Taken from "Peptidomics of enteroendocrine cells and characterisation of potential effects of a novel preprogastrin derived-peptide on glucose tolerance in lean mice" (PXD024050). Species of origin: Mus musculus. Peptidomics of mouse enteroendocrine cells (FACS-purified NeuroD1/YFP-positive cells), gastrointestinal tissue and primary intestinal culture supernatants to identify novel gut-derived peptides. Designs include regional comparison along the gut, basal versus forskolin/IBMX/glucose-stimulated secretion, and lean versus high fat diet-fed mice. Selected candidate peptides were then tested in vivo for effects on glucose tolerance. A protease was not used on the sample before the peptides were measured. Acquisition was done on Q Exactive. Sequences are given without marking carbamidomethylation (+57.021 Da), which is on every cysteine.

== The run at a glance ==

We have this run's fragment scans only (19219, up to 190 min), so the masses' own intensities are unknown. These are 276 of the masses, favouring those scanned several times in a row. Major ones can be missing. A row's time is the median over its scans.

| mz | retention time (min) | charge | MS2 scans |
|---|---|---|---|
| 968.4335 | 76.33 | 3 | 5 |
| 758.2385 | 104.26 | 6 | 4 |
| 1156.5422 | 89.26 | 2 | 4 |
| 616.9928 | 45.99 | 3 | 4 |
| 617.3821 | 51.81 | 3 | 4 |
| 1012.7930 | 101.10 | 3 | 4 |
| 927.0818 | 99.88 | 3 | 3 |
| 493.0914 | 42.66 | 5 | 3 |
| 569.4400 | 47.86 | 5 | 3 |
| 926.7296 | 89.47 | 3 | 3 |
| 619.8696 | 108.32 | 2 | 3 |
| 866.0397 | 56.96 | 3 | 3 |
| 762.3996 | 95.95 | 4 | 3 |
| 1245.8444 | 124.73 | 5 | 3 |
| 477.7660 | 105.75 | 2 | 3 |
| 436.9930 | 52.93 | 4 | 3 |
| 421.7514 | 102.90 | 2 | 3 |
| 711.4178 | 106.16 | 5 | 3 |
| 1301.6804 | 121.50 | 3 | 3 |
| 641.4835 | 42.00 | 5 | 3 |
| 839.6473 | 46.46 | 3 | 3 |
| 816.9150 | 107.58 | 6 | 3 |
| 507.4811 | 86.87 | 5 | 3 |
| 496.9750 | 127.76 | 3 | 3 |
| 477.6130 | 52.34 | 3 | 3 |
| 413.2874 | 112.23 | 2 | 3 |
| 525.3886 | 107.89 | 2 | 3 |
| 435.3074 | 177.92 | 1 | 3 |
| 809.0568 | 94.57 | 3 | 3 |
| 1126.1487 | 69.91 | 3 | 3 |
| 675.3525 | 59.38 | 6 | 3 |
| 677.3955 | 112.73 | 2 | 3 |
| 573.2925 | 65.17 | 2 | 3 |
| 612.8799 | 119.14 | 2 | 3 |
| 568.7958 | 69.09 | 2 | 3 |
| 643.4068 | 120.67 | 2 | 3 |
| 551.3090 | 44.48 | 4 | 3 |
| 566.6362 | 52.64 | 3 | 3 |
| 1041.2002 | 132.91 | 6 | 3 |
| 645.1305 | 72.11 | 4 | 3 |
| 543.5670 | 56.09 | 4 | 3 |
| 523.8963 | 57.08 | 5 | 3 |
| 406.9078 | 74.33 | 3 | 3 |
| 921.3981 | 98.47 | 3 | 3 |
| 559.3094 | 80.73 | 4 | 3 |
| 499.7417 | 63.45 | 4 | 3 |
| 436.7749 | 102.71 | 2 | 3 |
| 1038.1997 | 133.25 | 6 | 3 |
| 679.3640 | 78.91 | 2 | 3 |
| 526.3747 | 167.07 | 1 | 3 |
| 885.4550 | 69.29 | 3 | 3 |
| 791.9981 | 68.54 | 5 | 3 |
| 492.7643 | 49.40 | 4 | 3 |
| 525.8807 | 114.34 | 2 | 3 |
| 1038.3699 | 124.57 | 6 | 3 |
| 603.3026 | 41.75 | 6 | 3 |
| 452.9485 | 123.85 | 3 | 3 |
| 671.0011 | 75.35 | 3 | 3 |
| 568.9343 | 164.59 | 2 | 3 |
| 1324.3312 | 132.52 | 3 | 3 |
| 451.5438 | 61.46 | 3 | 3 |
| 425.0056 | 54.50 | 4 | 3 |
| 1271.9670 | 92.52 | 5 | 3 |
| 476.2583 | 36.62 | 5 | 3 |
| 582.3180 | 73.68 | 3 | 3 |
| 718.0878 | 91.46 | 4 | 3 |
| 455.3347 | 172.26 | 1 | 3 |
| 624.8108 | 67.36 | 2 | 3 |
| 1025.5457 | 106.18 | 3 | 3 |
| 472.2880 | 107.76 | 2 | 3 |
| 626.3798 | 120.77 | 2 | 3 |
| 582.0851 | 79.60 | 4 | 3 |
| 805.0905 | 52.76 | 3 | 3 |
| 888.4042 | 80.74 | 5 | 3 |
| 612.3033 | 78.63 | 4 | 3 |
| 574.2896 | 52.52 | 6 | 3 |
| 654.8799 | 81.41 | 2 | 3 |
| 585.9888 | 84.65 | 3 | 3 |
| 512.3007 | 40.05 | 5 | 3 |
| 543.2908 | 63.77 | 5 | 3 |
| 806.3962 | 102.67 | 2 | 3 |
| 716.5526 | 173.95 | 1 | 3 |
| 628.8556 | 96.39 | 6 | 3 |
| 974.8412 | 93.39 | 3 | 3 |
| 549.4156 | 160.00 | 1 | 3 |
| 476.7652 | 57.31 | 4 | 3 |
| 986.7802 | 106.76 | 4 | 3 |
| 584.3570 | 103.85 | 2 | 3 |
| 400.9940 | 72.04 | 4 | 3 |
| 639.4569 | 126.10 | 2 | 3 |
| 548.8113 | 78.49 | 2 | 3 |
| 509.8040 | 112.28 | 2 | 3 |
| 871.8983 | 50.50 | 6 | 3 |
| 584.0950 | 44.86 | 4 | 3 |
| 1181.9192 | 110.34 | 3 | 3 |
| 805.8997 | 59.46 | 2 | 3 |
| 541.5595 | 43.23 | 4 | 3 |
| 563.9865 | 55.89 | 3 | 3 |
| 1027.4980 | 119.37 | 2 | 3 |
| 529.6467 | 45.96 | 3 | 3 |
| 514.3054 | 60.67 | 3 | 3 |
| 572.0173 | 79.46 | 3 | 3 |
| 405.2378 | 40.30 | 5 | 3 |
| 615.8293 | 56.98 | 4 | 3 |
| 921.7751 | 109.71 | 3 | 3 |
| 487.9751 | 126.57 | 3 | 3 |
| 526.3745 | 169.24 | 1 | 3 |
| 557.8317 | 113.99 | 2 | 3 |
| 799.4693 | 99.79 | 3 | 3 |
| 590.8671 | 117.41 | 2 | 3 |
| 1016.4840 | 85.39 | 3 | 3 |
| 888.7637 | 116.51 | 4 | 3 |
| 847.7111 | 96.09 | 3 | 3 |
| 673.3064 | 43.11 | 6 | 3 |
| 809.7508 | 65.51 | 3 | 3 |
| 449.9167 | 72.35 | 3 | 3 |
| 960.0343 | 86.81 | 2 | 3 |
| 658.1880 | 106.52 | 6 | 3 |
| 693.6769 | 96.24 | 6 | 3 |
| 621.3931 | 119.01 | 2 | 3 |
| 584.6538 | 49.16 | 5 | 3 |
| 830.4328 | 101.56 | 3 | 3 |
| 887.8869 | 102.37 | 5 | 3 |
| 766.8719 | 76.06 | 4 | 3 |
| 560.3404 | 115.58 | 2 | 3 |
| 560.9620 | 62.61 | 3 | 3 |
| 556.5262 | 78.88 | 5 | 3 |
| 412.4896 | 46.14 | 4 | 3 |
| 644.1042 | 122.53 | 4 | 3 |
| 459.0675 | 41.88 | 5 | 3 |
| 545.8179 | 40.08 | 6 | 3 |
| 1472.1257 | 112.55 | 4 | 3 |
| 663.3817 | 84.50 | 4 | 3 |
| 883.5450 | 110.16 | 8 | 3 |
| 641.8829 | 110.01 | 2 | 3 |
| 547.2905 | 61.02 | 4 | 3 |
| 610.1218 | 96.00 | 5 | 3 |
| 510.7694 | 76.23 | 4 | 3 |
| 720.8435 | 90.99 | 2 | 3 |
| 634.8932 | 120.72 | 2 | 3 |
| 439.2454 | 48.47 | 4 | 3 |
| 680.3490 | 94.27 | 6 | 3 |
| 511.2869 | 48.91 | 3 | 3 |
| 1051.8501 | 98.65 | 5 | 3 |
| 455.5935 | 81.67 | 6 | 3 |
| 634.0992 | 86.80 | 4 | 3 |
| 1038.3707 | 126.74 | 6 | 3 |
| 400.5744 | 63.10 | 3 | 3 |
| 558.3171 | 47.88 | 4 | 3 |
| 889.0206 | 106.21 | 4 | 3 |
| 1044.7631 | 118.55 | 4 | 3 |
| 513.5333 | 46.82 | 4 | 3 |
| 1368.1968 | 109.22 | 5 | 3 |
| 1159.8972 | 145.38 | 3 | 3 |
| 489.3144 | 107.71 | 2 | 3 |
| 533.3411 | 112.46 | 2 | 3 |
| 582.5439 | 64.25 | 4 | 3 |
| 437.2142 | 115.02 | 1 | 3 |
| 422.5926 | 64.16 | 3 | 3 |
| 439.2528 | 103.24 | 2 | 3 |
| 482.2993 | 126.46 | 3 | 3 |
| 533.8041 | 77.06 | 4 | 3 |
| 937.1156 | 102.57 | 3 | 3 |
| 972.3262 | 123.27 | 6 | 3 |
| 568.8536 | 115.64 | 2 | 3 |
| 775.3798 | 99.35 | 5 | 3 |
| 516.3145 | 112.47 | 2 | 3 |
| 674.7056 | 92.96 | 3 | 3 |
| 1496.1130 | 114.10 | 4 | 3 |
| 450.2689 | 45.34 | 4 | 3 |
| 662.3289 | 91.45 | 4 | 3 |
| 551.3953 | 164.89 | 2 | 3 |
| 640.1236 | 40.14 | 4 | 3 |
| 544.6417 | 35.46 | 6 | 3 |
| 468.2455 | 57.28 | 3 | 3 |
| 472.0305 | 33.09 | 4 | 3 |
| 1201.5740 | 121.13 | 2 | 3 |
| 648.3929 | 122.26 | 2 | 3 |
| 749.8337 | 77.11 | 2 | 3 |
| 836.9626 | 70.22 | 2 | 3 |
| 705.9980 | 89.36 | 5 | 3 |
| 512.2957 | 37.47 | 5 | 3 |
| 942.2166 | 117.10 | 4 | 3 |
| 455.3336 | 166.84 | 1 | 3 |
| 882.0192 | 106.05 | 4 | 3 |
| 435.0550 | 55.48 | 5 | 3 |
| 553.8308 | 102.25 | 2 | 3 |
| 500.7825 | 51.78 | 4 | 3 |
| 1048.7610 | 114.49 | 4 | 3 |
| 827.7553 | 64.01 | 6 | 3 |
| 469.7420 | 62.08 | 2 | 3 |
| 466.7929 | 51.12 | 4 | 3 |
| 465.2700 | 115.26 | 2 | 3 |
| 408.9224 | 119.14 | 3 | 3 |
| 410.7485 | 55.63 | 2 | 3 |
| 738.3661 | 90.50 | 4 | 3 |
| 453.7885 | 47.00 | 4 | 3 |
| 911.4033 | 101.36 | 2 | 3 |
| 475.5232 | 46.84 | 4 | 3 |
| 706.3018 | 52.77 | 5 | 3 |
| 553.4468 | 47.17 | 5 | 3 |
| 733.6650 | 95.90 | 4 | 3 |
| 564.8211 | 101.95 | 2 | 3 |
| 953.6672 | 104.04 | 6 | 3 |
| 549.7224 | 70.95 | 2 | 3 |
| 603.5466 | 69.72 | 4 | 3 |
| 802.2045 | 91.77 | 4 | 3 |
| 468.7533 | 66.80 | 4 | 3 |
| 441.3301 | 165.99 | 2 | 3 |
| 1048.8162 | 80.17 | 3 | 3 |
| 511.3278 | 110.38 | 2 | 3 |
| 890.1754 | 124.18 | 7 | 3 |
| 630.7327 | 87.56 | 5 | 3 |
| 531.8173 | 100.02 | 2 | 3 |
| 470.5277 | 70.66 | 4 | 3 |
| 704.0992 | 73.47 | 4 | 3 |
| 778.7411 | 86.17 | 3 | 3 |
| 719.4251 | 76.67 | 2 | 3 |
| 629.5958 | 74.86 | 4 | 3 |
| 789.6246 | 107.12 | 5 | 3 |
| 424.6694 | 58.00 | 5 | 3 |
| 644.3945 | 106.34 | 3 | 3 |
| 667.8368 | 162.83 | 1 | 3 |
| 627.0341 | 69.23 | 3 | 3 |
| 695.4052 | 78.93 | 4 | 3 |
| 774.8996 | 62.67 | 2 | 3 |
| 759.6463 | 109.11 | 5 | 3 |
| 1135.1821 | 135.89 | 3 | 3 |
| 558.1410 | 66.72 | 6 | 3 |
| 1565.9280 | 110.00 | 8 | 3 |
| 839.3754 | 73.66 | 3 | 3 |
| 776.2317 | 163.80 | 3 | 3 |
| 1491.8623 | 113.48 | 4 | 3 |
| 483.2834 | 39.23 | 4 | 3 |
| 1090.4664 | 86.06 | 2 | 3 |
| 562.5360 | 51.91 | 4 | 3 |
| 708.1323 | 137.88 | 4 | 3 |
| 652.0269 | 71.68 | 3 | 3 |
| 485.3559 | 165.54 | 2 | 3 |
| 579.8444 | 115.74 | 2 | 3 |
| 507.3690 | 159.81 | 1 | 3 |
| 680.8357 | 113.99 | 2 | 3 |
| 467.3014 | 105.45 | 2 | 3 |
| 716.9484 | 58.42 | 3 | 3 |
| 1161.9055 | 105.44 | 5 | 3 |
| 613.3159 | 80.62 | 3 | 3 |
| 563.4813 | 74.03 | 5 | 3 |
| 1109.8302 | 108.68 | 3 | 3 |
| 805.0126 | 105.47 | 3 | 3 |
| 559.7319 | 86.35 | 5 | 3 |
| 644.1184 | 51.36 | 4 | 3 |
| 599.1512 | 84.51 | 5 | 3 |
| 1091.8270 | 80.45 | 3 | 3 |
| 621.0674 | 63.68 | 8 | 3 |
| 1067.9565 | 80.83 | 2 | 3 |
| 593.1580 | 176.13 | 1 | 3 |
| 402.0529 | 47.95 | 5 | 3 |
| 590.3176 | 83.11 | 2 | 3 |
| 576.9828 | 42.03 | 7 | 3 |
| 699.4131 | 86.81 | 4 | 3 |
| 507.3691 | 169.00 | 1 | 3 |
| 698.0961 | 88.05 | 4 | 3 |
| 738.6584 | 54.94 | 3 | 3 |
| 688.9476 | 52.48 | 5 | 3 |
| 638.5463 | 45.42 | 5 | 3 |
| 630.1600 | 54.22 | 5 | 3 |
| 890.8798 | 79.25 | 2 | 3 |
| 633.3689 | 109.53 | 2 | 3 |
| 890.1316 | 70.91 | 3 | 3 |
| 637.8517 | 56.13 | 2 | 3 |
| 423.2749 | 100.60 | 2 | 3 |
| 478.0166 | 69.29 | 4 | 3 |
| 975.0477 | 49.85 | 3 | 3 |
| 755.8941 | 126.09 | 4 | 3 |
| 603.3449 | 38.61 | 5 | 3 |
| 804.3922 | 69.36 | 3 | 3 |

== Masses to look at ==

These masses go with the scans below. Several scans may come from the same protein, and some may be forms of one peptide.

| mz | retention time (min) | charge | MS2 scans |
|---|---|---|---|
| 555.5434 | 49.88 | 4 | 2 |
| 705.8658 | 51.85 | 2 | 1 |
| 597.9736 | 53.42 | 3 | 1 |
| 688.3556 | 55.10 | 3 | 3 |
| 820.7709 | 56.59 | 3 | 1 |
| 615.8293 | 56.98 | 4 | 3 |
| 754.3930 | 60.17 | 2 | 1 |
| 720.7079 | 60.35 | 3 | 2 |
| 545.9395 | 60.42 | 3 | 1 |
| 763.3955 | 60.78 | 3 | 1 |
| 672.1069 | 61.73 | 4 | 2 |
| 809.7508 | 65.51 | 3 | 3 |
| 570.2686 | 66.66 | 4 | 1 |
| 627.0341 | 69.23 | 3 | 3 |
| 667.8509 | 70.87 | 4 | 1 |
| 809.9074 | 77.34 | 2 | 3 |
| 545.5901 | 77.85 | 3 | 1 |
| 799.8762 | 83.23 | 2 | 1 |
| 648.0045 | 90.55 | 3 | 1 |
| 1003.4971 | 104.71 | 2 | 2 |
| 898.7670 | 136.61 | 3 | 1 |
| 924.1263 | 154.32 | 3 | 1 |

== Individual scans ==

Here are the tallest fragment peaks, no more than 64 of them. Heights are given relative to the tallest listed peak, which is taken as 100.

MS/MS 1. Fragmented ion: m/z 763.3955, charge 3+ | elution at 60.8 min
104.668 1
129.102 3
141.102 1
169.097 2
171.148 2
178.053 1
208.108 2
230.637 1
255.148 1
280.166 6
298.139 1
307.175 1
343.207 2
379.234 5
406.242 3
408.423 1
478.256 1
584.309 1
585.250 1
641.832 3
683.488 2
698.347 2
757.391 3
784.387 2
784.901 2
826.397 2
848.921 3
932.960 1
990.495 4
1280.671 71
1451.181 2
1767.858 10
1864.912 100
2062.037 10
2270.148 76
Top hit: QPVVPAEATDPVEQRAQEAPR, probability 0.90
Source protein: Cholecystokinin (Cck, P09240)
Matched peaks: 343.207 (y3), 478.256 (y8++), 1280.671 (y11), 698.347 (y12++), 784.387 (y14++), 848.921 (y15++), 1767.858 (y16), 1864.912 (y17), 932.960 (y17++), 255.148 (y2-NH3), 208.108 (b2-H2O), 307.175 (b3-H2O), 406.242 (b4-H2O), 990.495 (b10-H2O), 757.391 (p-H2O+++), 141.102 (internal PA-CO), 169.097 (internal PA), 298.139 (internal PAE), 585.250 (internal PAEATD)

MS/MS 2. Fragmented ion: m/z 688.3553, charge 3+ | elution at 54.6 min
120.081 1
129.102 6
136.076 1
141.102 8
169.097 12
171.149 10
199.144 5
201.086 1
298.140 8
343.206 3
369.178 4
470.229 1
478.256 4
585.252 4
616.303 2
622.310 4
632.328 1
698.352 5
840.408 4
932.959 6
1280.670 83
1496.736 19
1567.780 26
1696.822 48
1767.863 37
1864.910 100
Relative to scan 1, the neutral mass is about 225.12 Da lighter. The peaks in common include scan 1's y3, y8++, y11, y12++, y16, y17 and y17++.
Top hit: VVPAEATDPVEQRAQEAPR, probability 0.99
Source protein: Cholecystokinin (Cck, P09240)
Matched peaks: 343.206 (y3), 478.256 (y8++), 1280.670 (y11), 698.352 (y12++), 1496.736 (y13), 1567.780 (y14), 1696.822 (y15), 1767.863 (y16), 1864.910 (y17), 932.959 (y17++), 622.310 (y17+++), 199.144 (b2), 632.328 (y11-NH3++), 840.408 (y15-NH3++), 171.149 (a2), 141.102 (internal PA-CO), 169.097 (internal PA), 201.086 (internal AE), 298.140 (internal PAE), 369.178 (internal PAEA), 585.252 (internal PAEATD)

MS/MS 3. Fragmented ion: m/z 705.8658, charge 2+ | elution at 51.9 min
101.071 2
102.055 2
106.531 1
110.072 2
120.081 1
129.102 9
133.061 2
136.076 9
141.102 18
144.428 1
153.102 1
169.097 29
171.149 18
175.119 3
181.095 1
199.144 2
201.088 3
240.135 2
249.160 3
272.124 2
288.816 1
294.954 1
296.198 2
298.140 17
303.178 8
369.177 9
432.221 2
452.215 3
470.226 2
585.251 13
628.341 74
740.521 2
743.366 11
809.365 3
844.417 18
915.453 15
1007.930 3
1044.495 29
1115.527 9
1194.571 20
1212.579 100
Relative to scan 2, the neutral mass is about 652.33 Da lighter. The peaks in common include scan 2's b2. Moved by the same mass: scan 2's y11 to 628.341 (y5 here), y13 to 844.417 (y7 here), y14 to 915.453 (y8 here), y15 to 1044.495 (y9 here), y16 to 1115.527 (y10 here).
Top hit: VVPAEATDPVEQR, probability 0.99
Source protein: Cholecystokinin (Cck, P09240)
Matched peaks: 175.119 (y1), 303.178 (y2), 432.221 (y3), 628.341 (y5), 743.366 (y6), 844.417 (y7), 915.453 (y8), 1044.495 (y9), 1115.527 (y10), 1212.579 (y11), 199.144 (b2), 296.198 (b3), 1194.571 (y11-H2O), 171.149 (a2), 141.102 (internal PA-CO), 169.097 (internal PA), 201.088 (internal AE), 272.124 (internal AEA), 298.140 (internal PAE), 369.177 (internal PAEA), 470.226 (internal PAEAT), 585.251 (internal PAEATD), 101.071 (imm Q), 102.055 (imm E)

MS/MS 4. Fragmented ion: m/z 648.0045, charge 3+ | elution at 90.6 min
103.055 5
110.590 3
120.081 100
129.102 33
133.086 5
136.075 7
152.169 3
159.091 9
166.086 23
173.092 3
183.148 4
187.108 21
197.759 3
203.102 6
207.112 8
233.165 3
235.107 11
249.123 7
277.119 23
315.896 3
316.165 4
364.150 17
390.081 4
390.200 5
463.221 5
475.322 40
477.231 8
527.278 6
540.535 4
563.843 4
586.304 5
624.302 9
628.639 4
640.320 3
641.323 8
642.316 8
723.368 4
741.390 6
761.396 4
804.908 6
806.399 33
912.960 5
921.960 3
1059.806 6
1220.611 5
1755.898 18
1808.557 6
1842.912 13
Top hit: VSFELFADKVPKTAENF, probability 0.90
Source protein: Peptidyl-prolyl cis-trans isomerase A (Ppia, P17742)
Matched peaks: 166.086 (y1), 806.399 (y7), 804.908 (y14++), 1755.898 (y15), 1842.912 (y16), 921.960 (y16++), 187.108 (b2), 463.221 (b4), 723.368 (b6), 912.960 (y16-H2O++), 316.165 (b3-H2O), 642.316 (p-NH3+++), 173.092 (internal TA), 207.112 (internal SF-CO), 235.107 (internal SF), 249.123 (internal FE-CO), 277.119 (internal FE), 364.150 (internal SFE), 390.200 (internal FEL), 477.231 (internal SFEL), 527.278 (internal PKTAE), 641.323 (internal PKTAEN), 120.081 (imm F)

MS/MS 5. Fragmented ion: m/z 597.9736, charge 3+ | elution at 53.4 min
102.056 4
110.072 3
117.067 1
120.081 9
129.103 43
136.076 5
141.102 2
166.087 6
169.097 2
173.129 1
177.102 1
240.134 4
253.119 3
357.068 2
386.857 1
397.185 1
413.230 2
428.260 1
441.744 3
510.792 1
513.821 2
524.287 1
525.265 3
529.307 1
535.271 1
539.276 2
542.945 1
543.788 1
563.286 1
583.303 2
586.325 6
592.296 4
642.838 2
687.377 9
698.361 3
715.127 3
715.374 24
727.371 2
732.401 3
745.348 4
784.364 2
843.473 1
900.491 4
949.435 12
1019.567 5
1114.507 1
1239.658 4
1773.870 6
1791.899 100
Top hit: RALSTGEKGFGYKGSSF, probability 0.99
Source protein: Peptidyl-prolyl cis-trans isomerase A (Ppia, P17742)
Matched peaks: 166.087 (y1), 253.119 (y2), 525.265 (y5), 745.348 (y7), 949.435 (y9), 539.276 (y10++), 428.260 (b4), 529.307 (b5), 586.325 (b6), 715.374 (b7), 843.473 (b8), 900.491 (b9), 524.287 (b10++), 698.361 (b13++), 413.230 (b8-H2O++), 441.744 (b9-H2O++), 543.788 (b11-H2O++), 687.377 (a7), 592.296 (p-NH3+++), 1791.899 (p), 102.056 (imm E), 120.081 (imm F), 136.076 (imm Y)

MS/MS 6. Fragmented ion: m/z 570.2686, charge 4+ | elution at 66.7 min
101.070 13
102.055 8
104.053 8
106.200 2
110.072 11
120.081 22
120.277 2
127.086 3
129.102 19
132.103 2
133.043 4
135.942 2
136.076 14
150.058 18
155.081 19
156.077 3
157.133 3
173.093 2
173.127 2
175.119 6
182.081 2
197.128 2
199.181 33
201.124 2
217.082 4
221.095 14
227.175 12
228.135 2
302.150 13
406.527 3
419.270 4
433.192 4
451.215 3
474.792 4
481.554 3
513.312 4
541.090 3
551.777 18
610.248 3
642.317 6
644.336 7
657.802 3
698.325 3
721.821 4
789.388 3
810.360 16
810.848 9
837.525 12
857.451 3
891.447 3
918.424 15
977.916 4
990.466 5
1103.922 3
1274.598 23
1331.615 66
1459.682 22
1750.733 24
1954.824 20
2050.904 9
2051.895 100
Top hit: IIPGFMCQGGDFTRHNGTGGR, probability 0.99
Source protein: Peptidyl-prolyl cis-trans isomerase A (Ppia, P17742)
Matched peaks: 175.119 (y1), 698.325 (y7), 551.777 (y10++), 406.527 (y11+++), 1274.598 (y12), 1331.615 (y13), 1459.682 (y14), 810.360 (y15++), 1750.733 (y16), 1954.824 (y18), 977.916 (y18++), 2051.895 (y19), 227.175 (b2), 657.802 (y13-NH3++), 721.821 (y14-NH3++), 199.181 (a2), 127.086 (internal PG-CO), 155.081 (internal PG), 302.150 (internal PGF), 433.192 (internal PGFM), 101.070 (imm Q), 104.053 (imm M), 110.072 (imm H), 120.081 (imm F), 133.043 (imm C(cam))

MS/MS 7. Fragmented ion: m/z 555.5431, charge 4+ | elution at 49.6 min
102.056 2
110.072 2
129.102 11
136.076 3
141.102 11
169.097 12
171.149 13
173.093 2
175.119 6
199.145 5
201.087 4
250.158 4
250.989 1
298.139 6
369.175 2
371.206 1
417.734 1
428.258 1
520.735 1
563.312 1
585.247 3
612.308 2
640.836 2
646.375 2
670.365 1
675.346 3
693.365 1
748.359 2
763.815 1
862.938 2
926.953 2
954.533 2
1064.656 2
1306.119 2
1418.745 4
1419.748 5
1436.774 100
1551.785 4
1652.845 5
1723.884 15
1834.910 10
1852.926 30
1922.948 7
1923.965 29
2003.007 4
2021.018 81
Against scan 2, this peptide measures about 156.10 Da heavier. Shared peaks include scan 2's b2. Moved by the same mass: scan 2's y11 to 1436.774 (y12 here), y13 to 1652.845 (y14 here), y14 to 1723.884 (y15 here), y15 to 1852.926 (y16 here), y16 to 1923.965 (y17 here).
Top hit: VVPAEATDPVEQRAQEAPRR, probability 0.99
Source protein: Cholecystokinin (Cck, P09240)
Matched peaks: 175.119 (y1), 250.158 (y4++), 371.206 (y9+++), 670.365 (y11++), 1436.774 (y12), 1551.785 (y13), 1652.845 (y14), 1723.884 (y15), 1852.926 (y16), 1923.965 (y17), 2021.018 (y18), 199.145 (b2), 612.308 (y10-NH3++), 1418.745 (y12-H2O), 1419.748 (y12-NH3), 1834.910 (y16-H2O), 2003.007 (y18-H2O), 171.149 (a2), 141.102 (internal PA-CO), 169.097 (internal PA), 173.093 (internal AT), 201.087 (internal AE), 298.139 (internal PAE), 369.175 (internal PAEA), 585.247 (internal PAEATD), 102.056 (imm E)

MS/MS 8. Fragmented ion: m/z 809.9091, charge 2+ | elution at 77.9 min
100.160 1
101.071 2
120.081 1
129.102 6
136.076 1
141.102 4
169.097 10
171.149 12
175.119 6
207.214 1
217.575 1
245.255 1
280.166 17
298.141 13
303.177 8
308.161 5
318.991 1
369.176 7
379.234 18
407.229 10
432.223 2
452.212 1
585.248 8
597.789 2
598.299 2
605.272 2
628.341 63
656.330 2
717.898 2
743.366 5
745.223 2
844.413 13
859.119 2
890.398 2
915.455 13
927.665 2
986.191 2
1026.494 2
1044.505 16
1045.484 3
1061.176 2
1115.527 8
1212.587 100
Relative to scan 3, the neutral mass is about 208.09 Da heavier. The peaks in common include scan 3's y3, y5, y6, y7, y8, y9, y10 and y11. Shifted by that mass: scan 3's b2 to 407.229 (b4 here).
Top hit: [Gln->pyro-Glu]-QPVVPAEATDPVEQR, probability 0.99
Source protein: Cholecystokinin (Cck, P09240)
Matched peaks: 175.119 (y1), 303.177 (y2), 432.223 (y3), 628.341 (y5), 743.366 (y6), 844.413 (y7), 915.455 (y8), 1044.505 (y9), 1115.527 (y10), 1212.587 (y11), 656.330 (y12++), 308.161 (b3), 407.229 (b4), 1026.494 (y9-H2O), 597.789 (y11-H2O++), 280.166 (a3), 379.234 (a4), 141.102 (internal PA-CO), 169.097 (internal PA), 298.141 (internal PAE), 369.176 (internal PAEA), 585.248 (internal PAEATD), 101.071 (imm Q)

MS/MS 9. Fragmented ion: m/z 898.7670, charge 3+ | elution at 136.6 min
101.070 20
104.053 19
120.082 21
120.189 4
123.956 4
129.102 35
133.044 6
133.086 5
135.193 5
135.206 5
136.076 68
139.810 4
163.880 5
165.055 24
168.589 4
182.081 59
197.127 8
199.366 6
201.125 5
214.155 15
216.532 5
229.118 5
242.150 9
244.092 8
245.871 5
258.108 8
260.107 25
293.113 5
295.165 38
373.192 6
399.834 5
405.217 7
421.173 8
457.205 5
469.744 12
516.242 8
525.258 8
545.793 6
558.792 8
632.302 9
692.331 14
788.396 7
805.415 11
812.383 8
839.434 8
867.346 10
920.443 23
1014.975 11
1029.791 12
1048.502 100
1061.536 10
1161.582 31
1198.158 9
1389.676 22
Top hit: TYRGVDLDQLLDMSYEQLMQLY, probability 0.90
Source protein: Small ribosomal subunit protein uS19 (Rps15, P62843)
Matched peaks: 182.081 (y1), 295.165 (y2), 692.331 (b6), 805.415 (b7), 920.443 (b8), 1048.502 (b9), 1161.582 (b10), 1389.676 (b12), 788.396 (b7-NH3), 516.242 (b9-NH3++), 214.155 (internal QL-CO), 229.118 (internal DL), 242.150 (internal QL), 244.092 (internal DQ), 258.108 (internal EQ), 260.107 (internal MQ), 293.113 (internal YE), 421.173 (internal YEQ), 101.070 (imm Q), 104.053 (imm M), 136.076 (imm Y)

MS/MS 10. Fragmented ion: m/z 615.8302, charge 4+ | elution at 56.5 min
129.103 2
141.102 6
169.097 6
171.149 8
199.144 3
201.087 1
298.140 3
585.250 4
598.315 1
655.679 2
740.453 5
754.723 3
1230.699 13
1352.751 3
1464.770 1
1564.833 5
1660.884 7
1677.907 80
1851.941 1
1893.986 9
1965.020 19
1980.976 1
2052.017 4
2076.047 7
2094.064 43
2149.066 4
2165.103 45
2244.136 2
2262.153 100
Relative to scan 7, this peptide measures about 241.15 Da heavier. The peaks in common include scan 7's b2. Moved by the same mass: that scan's y12 to 1677.907 (y14 here), y14 to 1893.986 (y16 here), y15 to 1965.020 (y17 here), y16 to 2094.064 (y18 here), y17 to 2165.103 (y19 here).
Top hit: VVPAEATDPVEQRAQEAPRRQL, probability 0.90
Source protein: Cholecystokinin (Cck, P09240)
Matched peaks: 740.453 (y6), 1352.751 (y11), 1677.907 (y14), 598.315 (y15+++), 1893.986 (y16), 1965.020 (y17), 655.679 (y17+++), 2094.064 (y18), 2165.103 (y19), 2262.153 (y20), 754.723 (y20+++), 199.144 (b2), 1464.770 (y12-NH3), 1660.884 (y14-NH3), 2076.047 (y18-H2O), 2244.136 (y20-H2O), 171.149 (a2), 141.102 (internal PA-CO), 169.097 (internal PA), 201.087 (internal AE), 298.140 (internal PAE), 585.250 (internal PAEATD)

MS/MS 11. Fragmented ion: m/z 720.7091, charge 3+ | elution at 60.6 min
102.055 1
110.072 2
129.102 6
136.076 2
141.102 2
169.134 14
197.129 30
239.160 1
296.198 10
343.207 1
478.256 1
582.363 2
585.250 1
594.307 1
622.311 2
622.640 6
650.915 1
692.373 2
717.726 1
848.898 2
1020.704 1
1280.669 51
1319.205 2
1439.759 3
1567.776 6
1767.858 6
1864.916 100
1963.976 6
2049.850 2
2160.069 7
Compared with scan 2, the neutral mass is about 97.06 Da heavier. Shared peaks include that scan's y3, y8++, y11, y14, y16, y17 and y17+++. Moved by the same mass: scan 2's b2 to 296.198 (b3 here).
Top hit: PVVPAEATDPVEQRAQEAPR, probability 0.90
Source protein: Cholecystokinin (Cck, P09240)
Matched peaks: 343.207 (y3), 478.256 (y8++), 1280.669 (y11), 1567.776 (y14), 1767.858 (y16), 1864.916 (y17), 622.311 (y17+++), 1963.976 (y18), 197.129 (b2), 296.198 (b3), 169.134 (a2), 585.250 (internal PAEATD), 102.055 (imm E)

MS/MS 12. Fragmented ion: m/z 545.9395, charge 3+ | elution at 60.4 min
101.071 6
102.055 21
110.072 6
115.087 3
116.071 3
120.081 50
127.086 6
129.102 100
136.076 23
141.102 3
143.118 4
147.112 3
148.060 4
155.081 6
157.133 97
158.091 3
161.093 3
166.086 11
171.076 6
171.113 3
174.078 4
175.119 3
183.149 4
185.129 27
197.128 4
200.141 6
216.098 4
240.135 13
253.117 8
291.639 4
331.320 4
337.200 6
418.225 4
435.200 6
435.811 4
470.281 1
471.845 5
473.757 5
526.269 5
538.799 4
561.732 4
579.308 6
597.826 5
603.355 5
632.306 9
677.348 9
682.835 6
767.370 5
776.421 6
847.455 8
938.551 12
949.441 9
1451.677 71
Relative to scan 5, the neutral mass is about 156.10 Da lighter. Recurring here: scan 5's y1, y2 and y9.
Top hit: ALSTGEKGFGYKGSSF, probability 0.90
Source protein: Peptidyl-prolyl cis-trans isomerase A (Ppia, P17742)
Matched peaks: 166.086 (y1), 253.117 (y2), 949.441 (y9), 632.306 (y12++), 682.835 (y13++), 1451.677 (y14), 185.129 (b2), 157.133 (a2), 102.055 (imm E), 120.081 (imm F), 136.076 (imm Y)

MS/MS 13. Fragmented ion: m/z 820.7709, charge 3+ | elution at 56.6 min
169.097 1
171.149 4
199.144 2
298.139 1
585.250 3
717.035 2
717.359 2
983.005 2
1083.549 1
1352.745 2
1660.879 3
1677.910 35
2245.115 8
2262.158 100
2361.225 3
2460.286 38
Same neutral mass as scan 10, in a different charge state and at about the same time. Shared peaks include scan 10's b2, y11, y14 and y20.
Top hit: VVPAEATDPVEQRAQEAPRRQL, probability 0.60
Source protein: Cholecystokinin (Cck, P09240), if the peptide is right
Matched peaks: 1352.745 (y11), 1677.910 (y14), 983.005 (y17++), 2262.158 (y20), 2361.225 (y21), 199.144 (b2), 1660.879 (y14-NH3), 2245.115 (y20-NH3), 171.149 (a2), 2460.286 (p), 169.097 (internal PA), 298.139 (internal PAE), 585.250 (internal PAEATD)

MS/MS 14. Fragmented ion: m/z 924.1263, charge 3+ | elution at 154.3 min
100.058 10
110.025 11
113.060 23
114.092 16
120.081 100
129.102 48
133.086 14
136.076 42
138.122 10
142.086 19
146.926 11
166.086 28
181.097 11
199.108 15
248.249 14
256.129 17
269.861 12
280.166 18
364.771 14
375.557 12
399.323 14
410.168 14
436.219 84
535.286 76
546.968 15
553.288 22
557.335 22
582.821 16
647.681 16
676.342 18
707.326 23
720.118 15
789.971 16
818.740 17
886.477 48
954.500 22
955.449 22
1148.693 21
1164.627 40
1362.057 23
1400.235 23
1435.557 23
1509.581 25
Top hit: [Acetyl]-VNPTVFFDITADDEPLGRVSFELF, probability 0.90
Source protein: Peptidyl-prolyl cis-trans isomerase A (Ppia, P17742)
Matched peaks: 166.086 (y1), 954.500 (y8), 1164.627 (y10), 582.821 (y10++), 142.086 (b1), 256.129 (b2), 553.288 (b5), 436.219 (b4-H2O), 535.286 (b5-H2O), 114.092 (a1), 181.097 (internal PT-H2O), 199.108 (internal PT), 410.168 (internal FFD), 120.081 (imm F)

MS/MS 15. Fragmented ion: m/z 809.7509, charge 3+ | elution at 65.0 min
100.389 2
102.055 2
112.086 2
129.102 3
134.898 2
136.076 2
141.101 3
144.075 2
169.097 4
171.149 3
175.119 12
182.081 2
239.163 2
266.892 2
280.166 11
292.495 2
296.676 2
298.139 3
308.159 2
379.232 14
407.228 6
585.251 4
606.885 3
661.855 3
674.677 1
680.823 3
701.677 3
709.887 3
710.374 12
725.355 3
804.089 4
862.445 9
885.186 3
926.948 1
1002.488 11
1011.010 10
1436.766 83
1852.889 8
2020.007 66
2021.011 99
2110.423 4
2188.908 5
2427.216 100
Relative to scan 8, this peptide measures about 808.43 Da heavier. The peaks in common include that scan's b3, b4 and y1. Moved by the same mass: that scan's y5 to 1436.766 (y12 here), y11 to 2021.011 (y18 here).
Top hit: [Gln->pyro-Glu]-QPVVPAEATDPVEQRAQEAPRR, probability 0.90
Source protein: Cholecystokinin (Cck, P09240)
Matched peaks: 175.119 (y1), 1436.766 (y12), 862.445 (y15++), 2021.011 (y18), 1011.010 (y18++), 308.159 (b3), 407.228 (b4), 709.887 (y12-H2O++), 710.374 (y12-NH3++), 1002.488 (y18-NH3++), 280.166 (a3), 379.232 (a4), 2427.216 (p), 141.101 (internal PA-CO), 169.097 (internal PA), 298.139 (internal PAE), 585.251 (internal PAEATD), 102.055 (imm E), 112.086 (imm R-NH3)

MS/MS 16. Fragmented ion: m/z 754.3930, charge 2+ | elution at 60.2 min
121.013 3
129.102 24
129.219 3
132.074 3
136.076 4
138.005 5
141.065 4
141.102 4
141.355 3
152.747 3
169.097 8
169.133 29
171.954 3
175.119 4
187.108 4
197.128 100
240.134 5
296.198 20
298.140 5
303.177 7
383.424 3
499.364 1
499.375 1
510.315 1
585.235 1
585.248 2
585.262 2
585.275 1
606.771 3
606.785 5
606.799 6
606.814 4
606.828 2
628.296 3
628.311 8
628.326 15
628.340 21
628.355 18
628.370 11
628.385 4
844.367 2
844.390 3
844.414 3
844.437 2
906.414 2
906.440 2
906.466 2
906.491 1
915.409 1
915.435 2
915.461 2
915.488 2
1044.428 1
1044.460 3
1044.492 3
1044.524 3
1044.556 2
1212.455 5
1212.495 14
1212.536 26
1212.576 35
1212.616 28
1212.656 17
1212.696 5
Compared with scan 3, the neutral mass is about 97.05 Da heavier. Recurring here: that scan's y1, y2, y5, y7, y8, y9 and y11. Moved by the same mass: that scan's b2 to 296.198 (b3 here).
Top hit: PVVPAEATDPVEQR, probability 0.99
Source protein: Cholecystokinin (Cck, P09240)
Matched peaks: 175.119 (y1), 303.177 (y2), 628.340 (y5), 844.414 (y7), 915.461 (y8), 1044.492 (y9), 1212.576 (y11), 606.799 (y11++), 197.128 (b2), 296.198 (b3), 169.133 (a2), 141.102 (internal PA-CO), 169.097 (internal PA), 298.140 (internal PAE), 585.248 (internal PAEATD)

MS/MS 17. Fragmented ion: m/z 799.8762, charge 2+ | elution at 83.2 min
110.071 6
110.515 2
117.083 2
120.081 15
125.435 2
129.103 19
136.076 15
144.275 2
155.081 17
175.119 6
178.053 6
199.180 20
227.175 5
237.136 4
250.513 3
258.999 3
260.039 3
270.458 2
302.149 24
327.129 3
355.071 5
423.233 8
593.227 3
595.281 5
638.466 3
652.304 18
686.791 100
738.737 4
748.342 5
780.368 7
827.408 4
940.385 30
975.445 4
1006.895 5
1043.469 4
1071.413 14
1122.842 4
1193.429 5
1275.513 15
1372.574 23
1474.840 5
Relative to scan 6, this peptide measures about 679.31 Da lighter. The peaks in common include that scan's b2 and y1. Shifted by that mass: that scan's y12 to 595.281 (y5 here), y13 to 652.304 (y6 here), y14 to 780.368 (y7 here), y18 to 1275.513 (y11 here), y19 to 1372.574 (y12 here).
Top hit: IIPGFMCQGGDFTR, probability 0.99
Source protein: Peptidyl-prolyl cis-trans isomerase A (Ppia, P17742)
Matched peaks: 175.119 (y1), 423.233 (y3), 595.281 (y5), 652.304 (y6), 780.368 (y7), 940.385 (y8), 1275.513 (y11), 1372.574 (y12), 686.791 (y12++), 227.175 (b2), 1043.469 (b10-H2O), 199.180 (a2), 155.081 (internal PG), 302.149 (internal PGF), 120.081 (imm F)

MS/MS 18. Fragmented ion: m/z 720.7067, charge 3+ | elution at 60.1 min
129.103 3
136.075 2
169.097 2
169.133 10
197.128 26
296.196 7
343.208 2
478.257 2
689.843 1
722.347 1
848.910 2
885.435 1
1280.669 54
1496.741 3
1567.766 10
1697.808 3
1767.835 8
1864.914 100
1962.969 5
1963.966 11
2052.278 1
Same precursor as scan 11. Shared peaks include that scan's b3, y3, y8++, y11, y14, y16, y17 and y18.
Top hit: PVVPAEATDPVEQRAQEAPR, probability 0.90
Source protein: Cholecystokinin (Cck, P09240)
Matched peaks: 343.208 (y3), 478.257 (y8++), 1280.669 (y11), 1496.741 (y13), 1567.766 (y14), 848.910 (y15++), 1767.835 (y16), 1864.914 (y17), 1963.966 (y18), 197.128 (b2), 296.196 (b3), 689.843 (y12-NH3++), 169.133 (a2), 169.097 (internal PA)

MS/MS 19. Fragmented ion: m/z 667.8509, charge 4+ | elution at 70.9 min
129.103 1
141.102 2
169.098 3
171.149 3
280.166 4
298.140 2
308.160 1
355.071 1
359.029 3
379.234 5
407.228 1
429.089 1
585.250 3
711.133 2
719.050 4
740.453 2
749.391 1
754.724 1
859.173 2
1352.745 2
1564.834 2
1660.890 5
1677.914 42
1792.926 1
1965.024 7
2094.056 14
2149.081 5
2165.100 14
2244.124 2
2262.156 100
Against scan 15, this peptide measures about 241.14 Da heavier. The peaks in common include scan 15's b3 and b4. Shifted by that mass: scan 15's y12 to 1677.914 (y14 here), y18 to 2262.156 (y20 here).
Top hit: [Gln->pyro-Glu]-QPVVPAEATDPVEQRAQEAPRRQL, probability 0.90
Source protein: Cholecystokinin (Cck, P09240)
Matched peaks: 740.453 (y6), 1352.745 (y11), 1677.914 (y14), 1792.926 (y15), 1965.024 (y17), 2094.056 (y18), 2165.100 (y19), 2262.156 (y20), 754.724 (y20+++), 308.160 (b3), 407.228 (b4), 1660.890 (y14-NH3), 280.166 (a3), 379.234 (a4), 141.102 (internal PA-CO), 169.098 (internal PA), 298.140 (internal PAE), 585.250 (internal PAEATD)

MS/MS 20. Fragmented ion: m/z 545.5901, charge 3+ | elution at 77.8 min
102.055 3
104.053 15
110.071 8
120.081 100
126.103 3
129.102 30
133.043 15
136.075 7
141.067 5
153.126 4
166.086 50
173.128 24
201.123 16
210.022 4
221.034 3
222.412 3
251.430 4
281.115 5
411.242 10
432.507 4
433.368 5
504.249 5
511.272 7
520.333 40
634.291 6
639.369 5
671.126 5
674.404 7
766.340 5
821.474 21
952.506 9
Top hit: HRIIPGFMCQGGDF, probability 0.90
Source protein: Peptidyl-prolyl cis-trans isomerase A (Ppia, P17742)
Matched peaks: 166.086 (y1), 281.115 (y2), 520.333 (b4), 674.404 (b6), 821.474 (b7), 411.242 (b7++), 952.506 (b8), 104.053 (imm M), 110.071 (imm H), 120.081 (imm F), 133.043 (imm C(cam))

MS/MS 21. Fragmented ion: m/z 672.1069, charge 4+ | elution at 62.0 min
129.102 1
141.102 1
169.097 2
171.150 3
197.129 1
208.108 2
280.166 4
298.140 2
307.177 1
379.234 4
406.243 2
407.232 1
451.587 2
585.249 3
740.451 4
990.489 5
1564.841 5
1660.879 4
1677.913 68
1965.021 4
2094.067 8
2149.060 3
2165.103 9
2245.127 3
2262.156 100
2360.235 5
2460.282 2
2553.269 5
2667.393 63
Compared with scan 19, the neutral mass is about 17.02 Da heavier. Shared peaks include that scan's y6, y14, y17, y18, y19 and y20.
Top hit: QPVVPAEATDPVEQRAQEAPRRQL, probability 0.90
Source protein: Cholecystokinin (Cck, P09240)
Matched peaks: 740.451 (y6), 451.587 (y11+++), 1677.913 (y14), 1965.021 (y17), 2094.067 (y18), 2165.103 (y19), 2262.156 (y20), 2460.282 (y22), 1660.879 (y14-NH3), 2245.127 (y20-NH3), 208.108 (b2-H2O), 307.177 (b3-H2O), 406.243 (b4-H2O), 407.232 (b4-NH3), 990.489 (b10-H2O), 141.102 (internal PA-CO), 169.097 (internal PA), 197.129 (internal PV), 298.140 (internal PAE), 585.249 (internal PAEATD)

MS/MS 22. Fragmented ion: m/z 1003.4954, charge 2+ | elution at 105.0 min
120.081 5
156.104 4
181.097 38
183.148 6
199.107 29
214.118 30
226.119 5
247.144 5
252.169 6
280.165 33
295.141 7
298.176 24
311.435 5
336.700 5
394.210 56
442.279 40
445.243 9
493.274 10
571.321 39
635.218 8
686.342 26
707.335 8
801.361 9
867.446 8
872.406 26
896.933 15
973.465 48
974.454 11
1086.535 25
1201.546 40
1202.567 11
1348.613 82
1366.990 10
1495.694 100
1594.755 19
Top hit: VNPTVFFDITADDEPLGR, probability 0.99
Source protein: Peptidyl-prolyl cis-trans isomerase A (Ppia, P17742)
Matched peaks: 442.279 (y4), 571.321 (y5), 686.342 (y6), 801.361 (y7), 872.406 (y8), 973.465 (y9), 1086.535 (y10), 1201.546 (y11), 1348.613 (y12), 1495.694 (y13), 1594.755 (y14), 896.933 (y16++), 214.118 (b2), 394.210 (b4-H2O), 493.274 (b5-H2O), 181.097 (internal PT-H2O), 199.107 (internal PT), 247.144 (internal VF), 280.165 (internal PTV-H2O), 295.141 (internal FF), 298.176 (internal PTV), 445.243 (internal PTVF), 707.335 (internal PTVFFD), 120.081 (imm F)

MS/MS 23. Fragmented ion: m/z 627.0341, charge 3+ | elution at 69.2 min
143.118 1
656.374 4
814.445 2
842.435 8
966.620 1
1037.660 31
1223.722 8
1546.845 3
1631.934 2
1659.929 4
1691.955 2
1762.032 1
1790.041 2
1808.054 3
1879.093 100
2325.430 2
Top hit: AVLRTDGEPRARLGALLA, probability 0.60
Source protein: Cholecystokinin (Cck, P09240), if the peptide is right
Matched peaks: 1037.660 (y10), 1223.722 (y12), 1808.054 (y17), 656.374 (b6), 842.435 (b8), 1790.041 (b17), 1691.955 (y16-NH3), 1546.845 (b15-NH3), 1659.929 (b16-NH3), 143.118 (a2), 814.445 (a8), 1879.093 (p)

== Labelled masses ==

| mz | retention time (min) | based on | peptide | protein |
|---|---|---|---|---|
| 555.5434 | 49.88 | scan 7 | VVPAEATDPVEQRAQEAPRR | Cck |
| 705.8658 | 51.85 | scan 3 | VVPAEATDPVEQR | Cck |
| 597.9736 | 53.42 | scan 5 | RALSTGEKGFGYKGSSF | Ppia |
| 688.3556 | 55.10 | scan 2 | VVPAEATDPVEQRAQEAPR | Cck |
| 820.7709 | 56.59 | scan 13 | VVPAEATDPVEQRAQEAPRRQL (uncertain) | Cck, if the peptide is right |
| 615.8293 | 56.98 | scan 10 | VVPAEATDPVEQRAQEAPRRQL | Cck |
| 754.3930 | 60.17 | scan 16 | PVVPAEATDPVEQR | Cck |
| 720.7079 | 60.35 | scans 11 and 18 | PVVPAEATDPVEQRAQEAPR | Cck |
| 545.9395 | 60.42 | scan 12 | ALSTGEKGFGYKGSSF | Ppia |
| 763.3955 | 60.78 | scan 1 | QPVVPAEATDPVEQRAQEAPR | Cck |
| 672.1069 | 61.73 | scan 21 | QPVVPAEATDPVEQRAQEAPRRQL | Cck |
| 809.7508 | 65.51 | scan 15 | [Gln->pyro-Glu]-QPVVPAEATDPVEQRAQEAPRR | Cck |
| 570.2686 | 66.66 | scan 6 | IIPGFMCQGGDFTRHNGTGGR | Ppia |
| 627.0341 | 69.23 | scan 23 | AVLRTDGEPRARLGALLA (uncertain) | Cck, if the peptide is right |
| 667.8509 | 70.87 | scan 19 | [Gln->pyro-Glu]-QPVVPAEATDPVEQRAQEAPRRQL | Cck |
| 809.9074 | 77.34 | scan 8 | [Gln->pyro-Glu]-QPVVPAEATDPVEQR | Cck |
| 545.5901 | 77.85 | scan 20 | HRIIPGFMCQGGDF | Ppia |
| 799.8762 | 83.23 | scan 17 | IIPGFMCQGGDFTR | Ppia |
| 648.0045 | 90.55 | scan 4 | VSFELFADKVPKTAENF | Ppia |
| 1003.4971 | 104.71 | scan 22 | VNPTVFFDITADDEPLGR | Ppia |
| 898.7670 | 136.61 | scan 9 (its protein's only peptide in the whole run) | TYRGVDLDQLLDMSYEQLMQLY | Rps15 (rests on one peptide) |
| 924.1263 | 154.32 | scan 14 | [Acetyl]-VNPTVFFDITADDEPLGRVSFELF | Ppia |

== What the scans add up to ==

- Scans 1, 2, 3, 7, 8, 10, 11, 15, 16, 18, 19 and 21: 10 peptides of Cholecystokinin (Cck, P09240). These scans cover residues 21-44 of its 115 residues. Scans 13 and 23 may belong here too.
- Scans 4, 5, 6, 12, 14, 17, 20 and 22: 8 peptides of Peptidyl-prolyl cis-trans isomerase A (Ppia, P17742). These scans cover residues 2-76 of its 164 residues.